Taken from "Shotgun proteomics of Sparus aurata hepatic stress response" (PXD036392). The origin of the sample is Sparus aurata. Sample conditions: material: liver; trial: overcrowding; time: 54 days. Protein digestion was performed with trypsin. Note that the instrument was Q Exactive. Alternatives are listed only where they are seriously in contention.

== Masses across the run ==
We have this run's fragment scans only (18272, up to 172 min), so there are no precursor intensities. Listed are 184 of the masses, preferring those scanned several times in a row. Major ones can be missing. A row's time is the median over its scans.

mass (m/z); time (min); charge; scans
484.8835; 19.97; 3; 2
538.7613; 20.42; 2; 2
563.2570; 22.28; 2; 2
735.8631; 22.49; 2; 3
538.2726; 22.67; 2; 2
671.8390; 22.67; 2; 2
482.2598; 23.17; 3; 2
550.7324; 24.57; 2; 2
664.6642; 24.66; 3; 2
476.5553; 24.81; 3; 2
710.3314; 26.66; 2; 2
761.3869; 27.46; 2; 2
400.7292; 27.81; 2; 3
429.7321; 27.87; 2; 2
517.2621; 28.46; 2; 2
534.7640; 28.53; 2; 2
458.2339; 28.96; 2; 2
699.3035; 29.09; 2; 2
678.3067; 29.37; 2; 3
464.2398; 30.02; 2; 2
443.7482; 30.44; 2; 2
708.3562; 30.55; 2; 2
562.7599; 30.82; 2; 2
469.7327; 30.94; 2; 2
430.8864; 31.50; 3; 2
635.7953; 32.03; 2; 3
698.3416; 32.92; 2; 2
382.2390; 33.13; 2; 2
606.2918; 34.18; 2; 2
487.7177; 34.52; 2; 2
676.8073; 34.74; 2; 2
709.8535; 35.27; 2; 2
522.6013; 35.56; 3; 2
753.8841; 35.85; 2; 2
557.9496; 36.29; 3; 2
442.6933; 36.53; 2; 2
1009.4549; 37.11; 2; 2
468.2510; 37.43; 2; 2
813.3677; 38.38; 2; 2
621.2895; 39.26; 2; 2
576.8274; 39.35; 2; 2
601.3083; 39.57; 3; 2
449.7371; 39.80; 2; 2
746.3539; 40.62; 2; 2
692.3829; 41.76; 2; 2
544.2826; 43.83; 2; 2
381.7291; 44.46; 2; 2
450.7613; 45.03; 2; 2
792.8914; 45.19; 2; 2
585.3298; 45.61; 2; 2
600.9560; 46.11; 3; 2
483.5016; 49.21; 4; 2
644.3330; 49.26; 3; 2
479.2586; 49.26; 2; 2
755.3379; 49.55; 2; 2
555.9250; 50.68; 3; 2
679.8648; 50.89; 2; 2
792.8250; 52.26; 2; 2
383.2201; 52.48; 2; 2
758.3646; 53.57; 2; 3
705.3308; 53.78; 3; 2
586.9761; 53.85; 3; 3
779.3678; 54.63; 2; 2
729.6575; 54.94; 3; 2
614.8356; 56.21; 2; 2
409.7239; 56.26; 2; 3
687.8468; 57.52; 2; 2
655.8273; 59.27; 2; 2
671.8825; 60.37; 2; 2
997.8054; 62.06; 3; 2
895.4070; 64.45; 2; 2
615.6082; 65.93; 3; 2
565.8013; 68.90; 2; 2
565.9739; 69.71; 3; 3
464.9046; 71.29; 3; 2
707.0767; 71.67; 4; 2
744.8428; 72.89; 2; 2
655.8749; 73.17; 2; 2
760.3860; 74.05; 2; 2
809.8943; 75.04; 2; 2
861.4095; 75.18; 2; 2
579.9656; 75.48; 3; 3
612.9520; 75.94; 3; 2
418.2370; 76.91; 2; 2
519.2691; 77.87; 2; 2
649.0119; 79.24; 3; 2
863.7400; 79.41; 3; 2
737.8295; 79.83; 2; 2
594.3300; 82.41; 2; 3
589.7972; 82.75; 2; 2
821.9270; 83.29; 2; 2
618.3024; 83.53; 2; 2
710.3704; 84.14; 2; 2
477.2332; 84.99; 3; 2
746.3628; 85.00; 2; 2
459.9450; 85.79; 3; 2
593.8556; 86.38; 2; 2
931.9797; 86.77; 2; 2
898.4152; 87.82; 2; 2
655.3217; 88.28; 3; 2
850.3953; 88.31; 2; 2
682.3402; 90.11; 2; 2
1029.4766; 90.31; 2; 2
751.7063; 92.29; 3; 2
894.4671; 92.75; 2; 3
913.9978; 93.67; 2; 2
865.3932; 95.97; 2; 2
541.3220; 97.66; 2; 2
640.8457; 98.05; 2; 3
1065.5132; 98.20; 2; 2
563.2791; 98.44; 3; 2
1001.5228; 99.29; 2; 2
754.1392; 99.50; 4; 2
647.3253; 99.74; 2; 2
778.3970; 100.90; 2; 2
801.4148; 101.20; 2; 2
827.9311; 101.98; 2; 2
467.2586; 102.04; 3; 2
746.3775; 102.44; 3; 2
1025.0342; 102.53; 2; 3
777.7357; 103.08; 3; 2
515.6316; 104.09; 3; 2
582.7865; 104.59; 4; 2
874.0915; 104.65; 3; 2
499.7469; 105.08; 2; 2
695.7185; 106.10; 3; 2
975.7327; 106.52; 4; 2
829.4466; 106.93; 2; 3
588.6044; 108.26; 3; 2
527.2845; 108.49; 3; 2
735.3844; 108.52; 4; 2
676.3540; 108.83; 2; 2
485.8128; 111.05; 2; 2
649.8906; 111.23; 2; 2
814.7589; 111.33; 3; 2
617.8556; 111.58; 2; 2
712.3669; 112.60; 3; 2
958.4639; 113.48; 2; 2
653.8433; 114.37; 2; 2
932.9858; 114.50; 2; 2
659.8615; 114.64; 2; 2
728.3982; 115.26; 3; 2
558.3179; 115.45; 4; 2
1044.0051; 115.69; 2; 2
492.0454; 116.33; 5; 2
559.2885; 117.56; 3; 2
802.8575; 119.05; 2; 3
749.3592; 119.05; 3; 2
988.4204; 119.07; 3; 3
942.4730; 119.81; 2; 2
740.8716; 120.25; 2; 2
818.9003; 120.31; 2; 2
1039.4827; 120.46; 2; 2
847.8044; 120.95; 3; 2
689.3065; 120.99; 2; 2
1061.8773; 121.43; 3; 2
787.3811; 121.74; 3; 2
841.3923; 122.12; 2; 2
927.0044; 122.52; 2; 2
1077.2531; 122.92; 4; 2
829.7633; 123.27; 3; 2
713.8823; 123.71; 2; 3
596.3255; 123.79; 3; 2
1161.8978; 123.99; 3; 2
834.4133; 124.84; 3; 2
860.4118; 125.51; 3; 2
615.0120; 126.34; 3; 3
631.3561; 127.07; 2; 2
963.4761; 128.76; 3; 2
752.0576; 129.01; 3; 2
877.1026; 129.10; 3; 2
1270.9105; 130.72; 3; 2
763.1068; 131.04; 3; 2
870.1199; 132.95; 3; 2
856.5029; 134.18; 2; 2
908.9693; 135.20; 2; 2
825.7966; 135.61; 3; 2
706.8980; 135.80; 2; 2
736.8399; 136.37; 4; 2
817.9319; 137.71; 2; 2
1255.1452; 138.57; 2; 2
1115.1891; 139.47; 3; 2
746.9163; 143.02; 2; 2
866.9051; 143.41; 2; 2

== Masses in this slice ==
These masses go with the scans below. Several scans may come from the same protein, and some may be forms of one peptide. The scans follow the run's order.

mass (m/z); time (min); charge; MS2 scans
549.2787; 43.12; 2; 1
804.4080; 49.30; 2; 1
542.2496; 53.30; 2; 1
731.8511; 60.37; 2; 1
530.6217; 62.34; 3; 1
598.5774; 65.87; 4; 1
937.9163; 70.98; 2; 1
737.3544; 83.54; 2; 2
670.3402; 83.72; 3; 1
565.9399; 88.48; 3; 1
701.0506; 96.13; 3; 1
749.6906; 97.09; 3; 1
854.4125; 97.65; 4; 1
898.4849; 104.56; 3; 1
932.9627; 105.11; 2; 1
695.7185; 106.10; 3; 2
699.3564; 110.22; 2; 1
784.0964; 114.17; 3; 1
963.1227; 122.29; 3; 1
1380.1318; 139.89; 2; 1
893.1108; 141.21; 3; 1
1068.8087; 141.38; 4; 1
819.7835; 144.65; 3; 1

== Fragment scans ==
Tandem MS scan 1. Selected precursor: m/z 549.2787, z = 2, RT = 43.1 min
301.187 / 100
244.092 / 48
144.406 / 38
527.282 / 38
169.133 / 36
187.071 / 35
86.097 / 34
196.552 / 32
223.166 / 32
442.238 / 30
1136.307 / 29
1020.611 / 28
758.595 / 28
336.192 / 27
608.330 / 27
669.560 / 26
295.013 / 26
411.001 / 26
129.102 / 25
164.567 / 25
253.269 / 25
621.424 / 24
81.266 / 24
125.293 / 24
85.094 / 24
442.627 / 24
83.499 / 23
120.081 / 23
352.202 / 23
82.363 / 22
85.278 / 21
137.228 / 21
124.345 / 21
Fragment matches: 129.10 y1-H2O, 187.07 b2, 244.09 b3, 301.19 y3, 527.28 y5, 608.33 y6-H2O
Peptide matches:
  DAGVEVPEPGK (very likely, 90%)

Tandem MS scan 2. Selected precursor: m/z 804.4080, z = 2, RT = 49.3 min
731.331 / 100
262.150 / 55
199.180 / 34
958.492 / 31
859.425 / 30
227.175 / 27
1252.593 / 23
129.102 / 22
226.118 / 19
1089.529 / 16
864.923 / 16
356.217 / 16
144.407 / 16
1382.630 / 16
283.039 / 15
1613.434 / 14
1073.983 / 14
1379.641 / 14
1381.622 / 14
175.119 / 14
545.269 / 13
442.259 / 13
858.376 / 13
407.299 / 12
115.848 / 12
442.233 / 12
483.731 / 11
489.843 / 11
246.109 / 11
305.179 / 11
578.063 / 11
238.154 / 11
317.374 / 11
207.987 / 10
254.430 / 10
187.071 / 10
Fragment matches: 175.12 y1, 199.18 a2, 226.12 PQ internal, 227.18 b2, 262.15 y2, 356.22 b3, 545.27 y9++, 731.33 y6, 859.43 y7, 958.49 y8, 1089.53 y9, 1252.59 y10
Peptide matches:
  IIEYMVKPQEDSR (near certain, 99%)

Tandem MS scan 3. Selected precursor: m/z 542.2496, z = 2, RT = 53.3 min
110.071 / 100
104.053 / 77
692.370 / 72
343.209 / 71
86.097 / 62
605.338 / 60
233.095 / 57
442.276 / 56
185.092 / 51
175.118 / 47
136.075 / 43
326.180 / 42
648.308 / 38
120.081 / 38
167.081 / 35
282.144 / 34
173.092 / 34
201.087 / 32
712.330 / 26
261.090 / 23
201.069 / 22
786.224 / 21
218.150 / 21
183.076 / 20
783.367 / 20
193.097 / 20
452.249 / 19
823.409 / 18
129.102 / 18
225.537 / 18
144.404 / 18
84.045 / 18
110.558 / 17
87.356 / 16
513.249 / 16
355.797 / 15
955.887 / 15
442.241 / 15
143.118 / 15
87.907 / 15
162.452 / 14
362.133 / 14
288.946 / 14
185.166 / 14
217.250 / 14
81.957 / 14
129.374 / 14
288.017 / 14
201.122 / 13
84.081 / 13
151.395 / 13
Fragment matches: 84.05 immonium E-H2O, 104.05 immonium M, 136.08 immonium Y, 175.12 y1, 233.10 a2, 261.09 b2, 326.18 y3-NH3, 343.21 y3, 442.28 y4, 605.34 y5, 692.37 y6, 823.41 y7
Peptide matches:
  EMMSYVPAR (near certain, 99%)

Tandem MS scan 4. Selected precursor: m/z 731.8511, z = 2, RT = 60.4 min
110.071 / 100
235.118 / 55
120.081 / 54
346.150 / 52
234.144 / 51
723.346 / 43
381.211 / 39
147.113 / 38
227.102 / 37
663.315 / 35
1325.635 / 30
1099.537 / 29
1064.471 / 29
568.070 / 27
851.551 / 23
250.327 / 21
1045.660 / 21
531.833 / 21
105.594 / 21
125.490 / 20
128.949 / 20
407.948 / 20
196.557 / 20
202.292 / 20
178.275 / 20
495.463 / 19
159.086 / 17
Fragment matches: 110.07 immonium H, 120.08 immonium F, 147.11 y1, 227.10 PE internal, 234.14 y2, 235.12 b2, 346.15 b3-H2O, 381.21 y3, 663.32 y12++, 1064.47 b10-H2O, 1099.54 y10, 1325.64 y12
Peptide matches:
  HPEASVNFAEFSK (near certain, 99%)

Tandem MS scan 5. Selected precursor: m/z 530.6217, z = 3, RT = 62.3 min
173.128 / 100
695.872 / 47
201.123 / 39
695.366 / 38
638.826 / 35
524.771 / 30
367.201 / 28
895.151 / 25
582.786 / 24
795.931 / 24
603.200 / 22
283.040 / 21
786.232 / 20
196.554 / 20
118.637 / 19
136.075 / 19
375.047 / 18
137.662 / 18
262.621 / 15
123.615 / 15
Fragment matches: 173.13 a2, 201.12 b2, 367.20 y6++, 524.77 y9++, 638.83 y11++, 695.37 y12++, 695.87 y12++ M+1
Peptide matches:
  TVLLDVTDSESVRR (very likely, 90%)

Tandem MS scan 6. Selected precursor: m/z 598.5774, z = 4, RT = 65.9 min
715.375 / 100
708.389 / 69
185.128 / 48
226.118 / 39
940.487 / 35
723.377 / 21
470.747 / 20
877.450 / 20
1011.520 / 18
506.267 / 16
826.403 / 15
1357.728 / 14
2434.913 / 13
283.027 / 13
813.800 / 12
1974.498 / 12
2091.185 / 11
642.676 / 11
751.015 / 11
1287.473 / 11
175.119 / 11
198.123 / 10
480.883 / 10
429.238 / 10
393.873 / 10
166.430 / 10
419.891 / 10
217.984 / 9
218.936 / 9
Fragment matches: 175.12 y1, 708.39 y12++, 715.38 y6-NH3, 723.38 b7, 877.45 b9
Peptide matches:
  GRPPLSDPGVPVYRPATLNTQR (toss-up, 60%)
  something unlisted (toss-up, 40%)

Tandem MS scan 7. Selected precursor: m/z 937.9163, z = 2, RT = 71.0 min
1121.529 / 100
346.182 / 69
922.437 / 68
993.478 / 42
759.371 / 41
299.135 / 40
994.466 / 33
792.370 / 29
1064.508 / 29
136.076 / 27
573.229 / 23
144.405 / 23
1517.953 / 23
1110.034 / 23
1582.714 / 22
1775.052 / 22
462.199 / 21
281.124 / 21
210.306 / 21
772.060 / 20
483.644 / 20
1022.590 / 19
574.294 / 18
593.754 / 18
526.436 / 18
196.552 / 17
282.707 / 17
Fragment matches: 136.08 immonium Y, 281.12 PSN-H2O internal, 299.14 PSN internal, 346.18 y3, 462.20 PSNY internal, 573.23 b5-H2O, 574.29 y5, 759.37 y7, 922.44 y8, 993.48 y9, 1064.51 y10, 1121.53 y11, 1582.71 y15
Peptide matches:
  YEPSNYGAAYNAIDGNR (near certain, 99%)

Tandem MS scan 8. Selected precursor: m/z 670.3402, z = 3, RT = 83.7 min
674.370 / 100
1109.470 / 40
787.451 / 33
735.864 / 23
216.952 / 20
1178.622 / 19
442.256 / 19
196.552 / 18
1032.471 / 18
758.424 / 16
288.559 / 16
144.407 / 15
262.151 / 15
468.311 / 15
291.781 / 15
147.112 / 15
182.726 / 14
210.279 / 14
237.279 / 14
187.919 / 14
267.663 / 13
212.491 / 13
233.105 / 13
Fragment matches: 147.11 y1, 442.26 y8-NH3++, 674.37 y6, 787.45 y7, 1109.47 b10
Peptide matches:
  KDYLTGDNSDIIPTDTIK (toss-up, 60%)
  something unlisted (toss-up, 40%)

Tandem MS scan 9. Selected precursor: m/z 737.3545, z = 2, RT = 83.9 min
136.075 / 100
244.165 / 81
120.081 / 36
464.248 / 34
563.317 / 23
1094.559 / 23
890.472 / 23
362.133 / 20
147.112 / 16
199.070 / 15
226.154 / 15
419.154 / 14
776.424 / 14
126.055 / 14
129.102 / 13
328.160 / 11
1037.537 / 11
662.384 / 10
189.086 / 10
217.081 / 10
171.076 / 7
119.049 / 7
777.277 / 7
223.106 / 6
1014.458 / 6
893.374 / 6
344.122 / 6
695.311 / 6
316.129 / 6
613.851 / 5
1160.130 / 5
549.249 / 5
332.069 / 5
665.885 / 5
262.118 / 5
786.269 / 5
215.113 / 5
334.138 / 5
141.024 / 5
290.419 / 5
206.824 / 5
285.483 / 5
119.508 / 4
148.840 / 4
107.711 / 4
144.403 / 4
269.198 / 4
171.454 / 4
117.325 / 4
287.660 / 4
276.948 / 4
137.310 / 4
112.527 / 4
Fragment matches: 120.08 immonium F, 129.10 y1-H2O, 136.08 immonium Y, 147.11 y1, 189.09 a2, 199.07 b2-H2O, 217.08 b2, 226.15 y2-H2O, 244.17 y2, 262.12 FN internal, 328.16 NNV internal, 362.13 b3-H2O, 419.15 b4-H2O, 464.25 y4, 563.32 y5, 662.38 y6, 776.42 y7, 890.47 y8, 893.37 b8-H2O, 1037.54 y9, 1094.56 y10
Peptide matches:
  ESYGFNNVVGYPK (near certain, 99%)

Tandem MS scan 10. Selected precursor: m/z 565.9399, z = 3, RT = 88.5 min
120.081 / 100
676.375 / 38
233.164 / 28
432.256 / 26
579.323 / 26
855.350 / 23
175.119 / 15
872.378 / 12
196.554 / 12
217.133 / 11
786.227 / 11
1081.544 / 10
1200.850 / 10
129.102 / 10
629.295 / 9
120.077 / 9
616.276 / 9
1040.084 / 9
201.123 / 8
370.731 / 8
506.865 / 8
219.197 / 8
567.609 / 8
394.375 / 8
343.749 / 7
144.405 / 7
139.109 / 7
Fragment matches: 120.08 immonium F, 175.12 y1, 201.12 TV internal, 432.26 y4, 579.32 y5, 676.38 y6, 855.35 b9-H2O, 1081.54 y11
Peptide matches:
  VC(+57.02)FAHGGGSFPFTVGR (very likely, 90%)

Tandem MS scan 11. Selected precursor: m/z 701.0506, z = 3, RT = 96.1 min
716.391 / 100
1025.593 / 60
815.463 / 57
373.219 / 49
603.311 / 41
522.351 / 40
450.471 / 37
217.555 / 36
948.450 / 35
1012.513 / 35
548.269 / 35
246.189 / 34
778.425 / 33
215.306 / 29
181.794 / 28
Fragment matches: 373.22 y3, 603.31 y5, 716.39 y6, 815.46 y7, 1025.59 y9
Peptide matches:
  KYPAM(+15.99)VIQEPLVLTEPTR (very likely, 90%)

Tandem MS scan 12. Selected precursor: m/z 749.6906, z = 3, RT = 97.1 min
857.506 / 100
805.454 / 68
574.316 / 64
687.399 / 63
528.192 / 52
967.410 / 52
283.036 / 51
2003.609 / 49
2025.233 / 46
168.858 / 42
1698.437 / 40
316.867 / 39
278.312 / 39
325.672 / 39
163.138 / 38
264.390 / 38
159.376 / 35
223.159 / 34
Fragment matches: 574.32 y5, 687.40 y6, 857.51 y8, 967.41 b9
Peptide matches:
  GATELNHEDYMEGILEVQAK (toss-up, 60%)
  something unlisted (toss-up, 40%)

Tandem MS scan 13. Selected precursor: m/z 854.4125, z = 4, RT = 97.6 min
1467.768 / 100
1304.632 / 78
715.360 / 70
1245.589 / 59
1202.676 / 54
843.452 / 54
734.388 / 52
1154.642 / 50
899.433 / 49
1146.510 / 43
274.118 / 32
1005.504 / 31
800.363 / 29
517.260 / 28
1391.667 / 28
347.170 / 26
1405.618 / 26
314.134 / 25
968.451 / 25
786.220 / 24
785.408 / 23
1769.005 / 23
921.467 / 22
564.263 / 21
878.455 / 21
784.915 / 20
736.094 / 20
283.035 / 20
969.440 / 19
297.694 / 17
Fragment matches: 274.12 SW internal, 314.13 PES internal, 347.17 b3, 517.26 y5, 715.36 y7, 734.39 y14++, 784.92 y15++, 843.45 y8, 921.47 y17++, 1005.50 y19++, 1146.51 b10, 1154.64 y11, 1245.59 b11, 1405.62 b12, 1467.77 y14
Peptide matches:
  AFQFVETHGEVC(+57.02)PASWTPESPTIKPTPEGSK (very likely, 90%)
Likely co-fragmented peptide: SHNGGIYAVSWSPDSSQLISASGDK (3+, m/z 855.07): 564.26 y6, 800.36 b8, 899.43 b9, 1304.63 y13, 1391.67 y14

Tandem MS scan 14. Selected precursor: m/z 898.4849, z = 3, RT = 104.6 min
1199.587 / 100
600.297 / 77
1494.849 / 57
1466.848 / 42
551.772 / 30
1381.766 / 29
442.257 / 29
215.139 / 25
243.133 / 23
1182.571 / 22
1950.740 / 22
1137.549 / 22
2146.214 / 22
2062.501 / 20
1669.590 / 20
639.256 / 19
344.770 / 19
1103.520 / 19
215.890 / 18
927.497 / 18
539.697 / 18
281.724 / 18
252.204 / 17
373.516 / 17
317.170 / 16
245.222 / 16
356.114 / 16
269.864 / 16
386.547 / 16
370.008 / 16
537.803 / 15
Fragment matches: 215.14 a2, 243.13 b2, 551.77 y10++, 600.30 y11++, 1182.57 y11-NH3, 1199.59 y11, 1381.77 b13, 1466.85 a14, 1494.85 b14
Peptide matches:
  LELGSDVRPTLTVLPPSSEELQQGK (toss-up, 60%)
  something unlisted (toss-up, 40%)

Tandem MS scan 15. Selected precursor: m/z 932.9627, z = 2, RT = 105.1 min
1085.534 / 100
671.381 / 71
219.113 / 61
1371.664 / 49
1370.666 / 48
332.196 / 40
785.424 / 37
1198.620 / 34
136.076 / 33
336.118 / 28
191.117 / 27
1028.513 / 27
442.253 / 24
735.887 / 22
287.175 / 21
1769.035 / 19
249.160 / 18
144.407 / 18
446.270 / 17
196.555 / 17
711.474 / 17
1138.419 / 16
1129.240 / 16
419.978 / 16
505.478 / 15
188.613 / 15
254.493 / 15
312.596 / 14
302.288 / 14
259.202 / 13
Fragment matches: 136.08 immonium Y, 191.12 a2, 219.11 b2, 332.20 b3, 336.12 YGD internal, 446.27 y4, 671.38 y6, 785.42 y7, 1028.51 y9, 1085.53 y10, 1198.62 y11, 1370.67 y13, 1371.66 y13 M+1
Peptide matches:
  FALYGDLGNENPQSLAR (near certain, 99%)

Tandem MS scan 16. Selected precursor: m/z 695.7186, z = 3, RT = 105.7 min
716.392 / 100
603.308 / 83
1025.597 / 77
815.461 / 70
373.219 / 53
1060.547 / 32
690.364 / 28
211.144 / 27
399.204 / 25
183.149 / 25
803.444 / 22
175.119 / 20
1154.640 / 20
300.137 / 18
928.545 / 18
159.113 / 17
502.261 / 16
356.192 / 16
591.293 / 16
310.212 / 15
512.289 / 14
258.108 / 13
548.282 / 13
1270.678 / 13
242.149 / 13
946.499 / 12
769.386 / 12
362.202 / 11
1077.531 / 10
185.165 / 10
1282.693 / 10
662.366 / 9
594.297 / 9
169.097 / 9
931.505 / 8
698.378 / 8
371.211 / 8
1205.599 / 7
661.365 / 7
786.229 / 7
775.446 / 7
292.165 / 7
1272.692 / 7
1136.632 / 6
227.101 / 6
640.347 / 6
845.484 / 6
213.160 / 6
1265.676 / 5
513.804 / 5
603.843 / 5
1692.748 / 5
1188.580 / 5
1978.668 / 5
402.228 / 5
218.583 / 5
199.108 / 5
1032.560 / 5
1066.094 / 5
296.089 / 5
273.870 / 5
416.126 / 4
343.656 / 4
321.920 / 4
Compared with scan 11, this peptide measures about 16.00 Da lighter. Recurring here: that scan's y3, y5, y6, y7 and y9.
Fragment matches: 169.10 PA internal, 175.12 y1, 183.15 PL-CO internal, 185.17 VI-CO internal, 199.11 PT internal, 211.14 PL internal, 213.16 VI internal, 227.10 EP internal, 242.15 IQ internal, 258.11 QE internal, 292.17 b2, 300.14 PAM internal, 310.21 PLV internal, 356.19 y3-NH3, 371.21 b3-H2O, 373.22 y3, 399.20 PAMV internal, 402.23 b7++, 502.26 y4, 512.29 PAMVI internal, 591.29 b5, 603.31 y5, 640.35 PAMVIQ internal, 662.37 a6, 690.36 b6, 698.38 y6-H2O, 716.39 y6, 803.44 b7, 815.46 y7, 928.55 y8, 931.51 b8, 1025.60 y9, 1032.56 a9, 1060.55 b9, 1136.63 y10-H2O, 1154.64 y10, 1265.68 y11-NH3, 1270.68 b11, 1282.69 y11
Peptide matches:
  KYPAMVIQEPLVLTEPTR (near certain, 99%)

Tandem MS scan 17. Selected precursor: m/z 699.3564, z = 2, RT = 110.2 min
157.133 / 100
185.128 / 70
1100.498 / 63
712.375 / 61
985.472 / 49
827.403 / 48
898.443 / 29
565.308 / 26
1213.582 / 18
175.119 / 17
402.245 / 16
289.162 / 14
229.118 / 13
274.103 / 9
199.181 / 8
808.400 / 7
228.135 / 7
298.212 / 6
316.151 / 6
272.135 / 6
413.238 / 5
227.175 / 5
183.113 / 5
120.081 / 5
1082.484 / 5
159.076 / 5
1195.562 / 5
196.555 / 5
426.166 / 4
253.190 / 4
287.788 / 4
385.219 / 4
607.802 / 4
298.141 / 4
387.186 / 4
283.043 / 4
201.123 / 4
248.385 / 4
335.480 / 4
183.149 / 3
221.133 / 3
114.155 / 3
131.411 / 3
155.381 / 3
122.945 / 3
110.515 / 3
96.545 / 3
Fragment matches: 120.08 immonium F, 157.13 a2, 159.08 SA internal, 175.12 y1, 185.13 b2, 199.18 LL-CO internal, 201.12 LD-CO internal, 227.18 LL internal, 228.14 IN internal, 229.12 LD internal, 272.14 y2-NH3, 274.10 DSA internal, 289.16 y2, 298.14 LDS-H2O internal, 298.21 b3, 316.15 LDS internal, 385.22 y3-NH3, 387.19 LDSA internal, 402.25 y3, 413.24 b4, 426.17 DFY internal, 565.31 y4, 712.38 y5, 827.40 y6, 898.44 y7, 985.47 y8, 1082.48 y9-H2O, 1100.50 y9, 1195.56 y10-H2O, 1213.58 y10
Peptide matches:
  ALLDSADFYINR (near certain, 99%)

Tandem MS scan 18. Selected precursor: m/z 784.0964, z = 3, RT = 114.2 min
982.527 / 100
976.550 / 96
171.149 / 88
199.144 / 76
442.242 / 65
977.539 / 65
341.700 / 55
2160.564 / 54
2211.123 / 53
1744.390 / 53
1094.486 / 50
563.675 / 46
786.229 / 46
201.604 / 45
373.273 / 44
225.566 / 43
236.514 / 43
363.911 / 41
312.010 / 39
Fragment matches: 171.15 a2, 199.14 b2, 976.55 y9
Peptide matches:
  VVVNGGVGIDHLDVPYINSVGVK (toss-up, 60%)
  something unlisted (toss-up, 40%)

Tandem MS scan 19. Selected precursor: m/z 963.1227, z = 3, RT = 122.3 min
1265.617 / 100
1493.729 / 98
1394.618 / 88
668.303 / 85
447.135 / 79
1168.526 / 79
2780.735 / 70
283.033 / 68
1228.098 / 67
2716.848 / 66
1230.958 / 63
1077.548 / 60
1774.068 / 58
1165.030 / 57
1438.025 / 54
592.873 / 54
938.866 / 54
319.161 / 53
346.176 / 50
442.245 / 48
Fragment matches: 319.16 y3, 447.14 DTDD internal, 668.30 y5, 1168.53 y10, 1265.62 b11, 1394.62 y12, 1493.73 b13
Peptide matches:
  KLSYITLDTDDIDPEGNETVWYN(+0.98)GK (toss-up, 55%)
  something unlisted (toss-up, 45%)

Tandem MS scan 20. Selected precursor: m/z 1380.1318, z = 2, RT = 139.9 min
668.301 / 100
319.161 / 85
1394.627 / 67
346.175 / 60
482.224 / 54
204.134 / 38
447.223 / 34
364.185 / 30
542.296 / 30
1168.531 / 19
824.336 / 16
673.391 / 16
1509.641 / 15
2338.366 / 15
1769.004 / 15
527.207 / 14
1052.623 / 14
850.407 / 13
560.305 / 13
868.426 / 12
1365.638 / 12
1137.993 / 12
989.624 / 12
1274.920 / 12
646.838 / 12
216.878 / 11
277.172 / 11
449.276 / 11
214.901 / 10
Fragment matches: 204.13 y2, 319.16 y3, 346.18 b3-H2O, 364.19 b3, 482.22 y4, 527.21 PEGNE internal, 560.31 b5-H2O, 668.30 y5, 673.39 b6-H2O, 850.41 y7-H2O, 868.43 y7, 1168.53 y10, 1365.64 b12, 1394.63 y12, 1509.64 y13
Peptide matches:
  LSYITLDTDDIDPEGNETVWYN(+0.98)GK (very likely, 90%)

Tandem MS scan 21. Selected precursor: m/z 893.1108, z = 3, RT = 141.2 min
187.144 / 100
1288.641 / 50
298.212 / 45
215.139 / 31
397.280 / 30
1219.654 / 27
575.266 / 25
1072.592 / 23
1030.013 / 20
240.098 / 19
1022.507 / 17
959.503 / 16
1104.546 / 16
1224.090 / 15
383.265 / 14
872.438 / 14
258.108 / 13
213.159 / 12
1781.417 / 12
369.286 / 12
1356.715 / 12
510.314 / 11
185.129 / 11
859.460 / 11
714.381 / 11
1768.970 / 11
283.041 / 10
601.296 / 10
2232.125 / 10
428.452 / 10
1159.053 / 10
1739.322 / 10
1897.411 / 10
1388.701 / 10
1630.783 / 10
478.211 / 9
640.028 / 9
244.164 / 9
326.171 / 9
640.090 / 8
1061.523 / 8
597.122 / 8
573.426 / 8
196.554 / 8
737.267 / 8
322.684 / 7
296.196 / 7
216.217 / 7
Fragment matches: 187.14 a2, 215.14 b2, 240.10 EQ-H2O internal, 258.11 EQ internal, 326.17 b3-H2O, 510.31 y4, 601.30 b5-H2O, 872.44 y14++, 959.50 y8, 1030.01 y17++, 1072.59 y9, 1159.05 y19-NH3++, 1219.65 y10, 1288.64 y21++, 1356.72 y11, 1630.78 y13
Peptide matches:
  TIEQFSLDIC(+57.02)NHFLTSFNHVVR (very likely, 90%)

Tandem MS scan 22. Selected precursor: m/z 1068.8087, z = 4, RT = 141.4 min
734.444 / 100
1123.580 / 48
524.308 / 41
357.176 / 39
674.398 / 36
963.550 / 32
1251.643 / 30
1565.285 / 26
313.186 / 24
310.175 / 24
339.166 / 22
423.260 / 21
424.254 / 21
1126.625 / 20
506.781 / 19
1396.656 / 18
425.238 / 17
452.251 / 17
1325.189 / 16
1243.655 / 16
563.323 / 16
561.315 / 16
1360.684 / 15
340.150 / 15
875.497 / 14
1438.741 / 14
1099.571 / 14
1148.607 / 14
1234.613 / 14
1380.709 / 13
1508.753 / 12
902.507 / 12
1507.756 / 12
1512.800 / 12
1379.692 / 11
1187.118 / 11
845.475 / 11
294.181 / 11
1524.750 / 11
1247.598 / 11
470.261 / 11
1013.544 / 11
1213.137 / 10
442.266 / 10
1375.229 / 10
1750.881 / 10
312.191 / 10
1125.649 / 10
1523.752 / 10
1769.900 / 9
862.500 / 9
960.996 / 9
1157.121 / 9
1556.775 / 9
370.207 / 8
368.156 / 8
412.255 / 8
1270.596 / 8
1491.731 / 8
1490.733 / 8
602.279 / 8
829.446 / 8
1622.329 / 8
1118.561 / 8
Fragment matches: 294.18 PIT-H2O internal, 310.18 y2, 312.19 PIT internal, 339.17 b3-H2O, 340.15 b3-NH3, 357.18 b3, 423.26 y3, 424.25 PVVQ internal, 425.24 DIPV internal, 442.27 a4, 452.25 b4-H2O, 470.26 b4, 506.78 b9-H2O++, 524.31 y4, 561.32 PVVQH internal, 563.32 b10-H2O++, 674.40 PVVQHL internal, 734.44 y6, 845.48 y7-NH3, 862.50 y7, 875.50 b8-H2O, 963.55 y8, 1013.54 b9-NH3, 1123.58 y9, 1125.65 b10-H2O, 1126.63 b10-NH3, 1187.12 b22-NH3++, 1234.61 y10-NH3, 1243.66 b23-NH3++, 1251.64 y10, 1325.19 b24-NH3++, 1379.69 y11, 1490.73 y12-NH3, 1491.73 y12-NH3 M+1, 1507.76 y12, 1508.75 y12 M+1, 1556.78 y27-NH3++, 1565.29 y27++, 1769.90 y14
Peptide matches:
  QLDIPVVQHLPGVGSNLQDHLELYVQQQC(+57.02)TQPITLYK (very likely, 90%)

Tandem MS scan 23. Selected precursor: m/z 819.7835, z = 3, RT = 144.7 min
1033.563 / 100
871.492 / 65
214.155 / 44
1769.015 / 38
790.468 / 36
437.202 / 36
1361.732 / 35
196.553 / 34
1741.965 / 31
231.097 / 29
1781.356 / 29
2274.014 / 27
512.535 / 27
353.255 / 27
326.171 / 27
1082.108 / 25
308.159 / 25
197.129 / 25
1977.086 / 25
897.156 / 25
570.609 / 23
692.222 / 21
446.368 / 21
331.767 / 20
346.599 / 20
Fragment matches: 214.16 a2, 231.10 TE internal, 326.17 b3-NH3, 790.47 y7, 871.49 y17++, 1033.56 y10, 1361.73 y13, 1741.97 y17
Peptide matches:
  QLTEMLPGILSQLGADSLSSLRK (toss-up, 60%)
  something unlisted (toss-up, 40%)

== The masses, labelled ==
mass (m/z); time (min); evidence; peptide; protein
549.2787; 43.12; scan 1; DAGVEVPEPGK; BCAP31
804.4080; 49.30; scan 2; IIEYMVKPQEDSR; FTCD
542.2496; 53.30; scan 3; EMMSYVPAR; High mobility group-T protein-like (A0A671YGC2)
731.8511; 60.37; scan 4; HPEASVNFAEFSK; High mobility group-T protein-like (A0A671YGC2)
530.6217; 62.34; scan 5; TVLLDVTDSESVRR; rdh1
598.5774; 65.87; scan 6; GRPPLSDPGVPVYRPATLNTQR (uncertain); CHDH, if the peptide is right
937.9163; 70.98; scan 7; YEPSNYGAAYNAIDGNR; F-lectin (A0A190KRF1)
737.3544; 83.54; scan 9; ESYGFNNVVGYPK; DMGDH
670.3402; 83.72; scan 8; KDYLTGDNSDIIPTDTIK (uncertain); uox, if the peptide is right
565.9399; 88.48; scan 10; VC(+57.02)FAHGGGSFPFTVGR; ACMSD
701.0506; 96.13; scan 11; KYPAM(+15.99)VIQEPLVLTEPTR; DMGDH
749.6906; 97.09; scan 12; GATELNHEDYMEGILEVQAK (uncertain); PSMC3, if the peptide is right
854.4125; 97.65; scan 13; AFQFVETHGEVC(+57.02)PASWTPESPTIKPTPEGSK; PRDX3
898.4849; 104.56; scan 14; LELGSDVRPTLTVLPPSSEELQQGK (uncertain); a variant or close relative of Ig-like domain-containing protein (A0A671TI55), if the peptide is right
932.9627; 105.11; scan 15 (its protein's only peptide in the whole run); FALYGDLGNENPQSLAR; ACP7 (rests on one peptide)
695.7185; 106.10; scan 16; KYPAMVIQEPLVLTEPTR; DMGDH
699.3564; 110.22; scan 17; ALLDSADFYINR; FTCD
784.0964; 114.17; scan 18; VVVNGGVGIDHLDVPYINSVGVK (uncertain); Zgc:136493 (A0A671TRR3), if the peptide is right
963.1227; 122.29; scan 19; KLSYITLDTDDIDPEGNETVWYN(+0.98)GK (uncertain); DMGDH, if the peptide is right
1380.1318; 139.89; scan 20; LSYITLDTDDIDPEGNETVWYN(+0.98)GK; DMGDH
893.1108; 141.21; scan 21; TIEQFSLDIC(+57.02)NHFLTSFNHVVR; uox
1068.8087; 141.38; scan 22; QLDIPVVQHLPGVGSNLQDHLELYVQQQC(+57.02)TQPITLYK; CHDH
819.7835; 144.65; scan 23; QLTEMLPGILSQLGADSLSSLRK (uncertain); btf3l4, if the peptide is right

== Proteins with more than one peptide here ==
- Scans 2 and 17: 2 peptides of Formimidoyltransferase-cyclodeaminase (FTCD, A0A671YZ77). These scans cover residues 277-288 and 321-333 of its 539 residues.
- Scans 3 and 4: 2 peptides of High mobility group-T protein-like (LOC115594324, A0A671YGC2). These scans cover residues 30-42 and 73-81 of its 206 residues.
- Scans 9, 11, 16 and 20: 3 peptides of Dimethylglycine dehydrogenase, mitochondrial (DMGDH, A0A671VKX2). These scans cover residues 452-464, 777-800 and 842-859 of its 870 residues. Scan 19 may belong here too.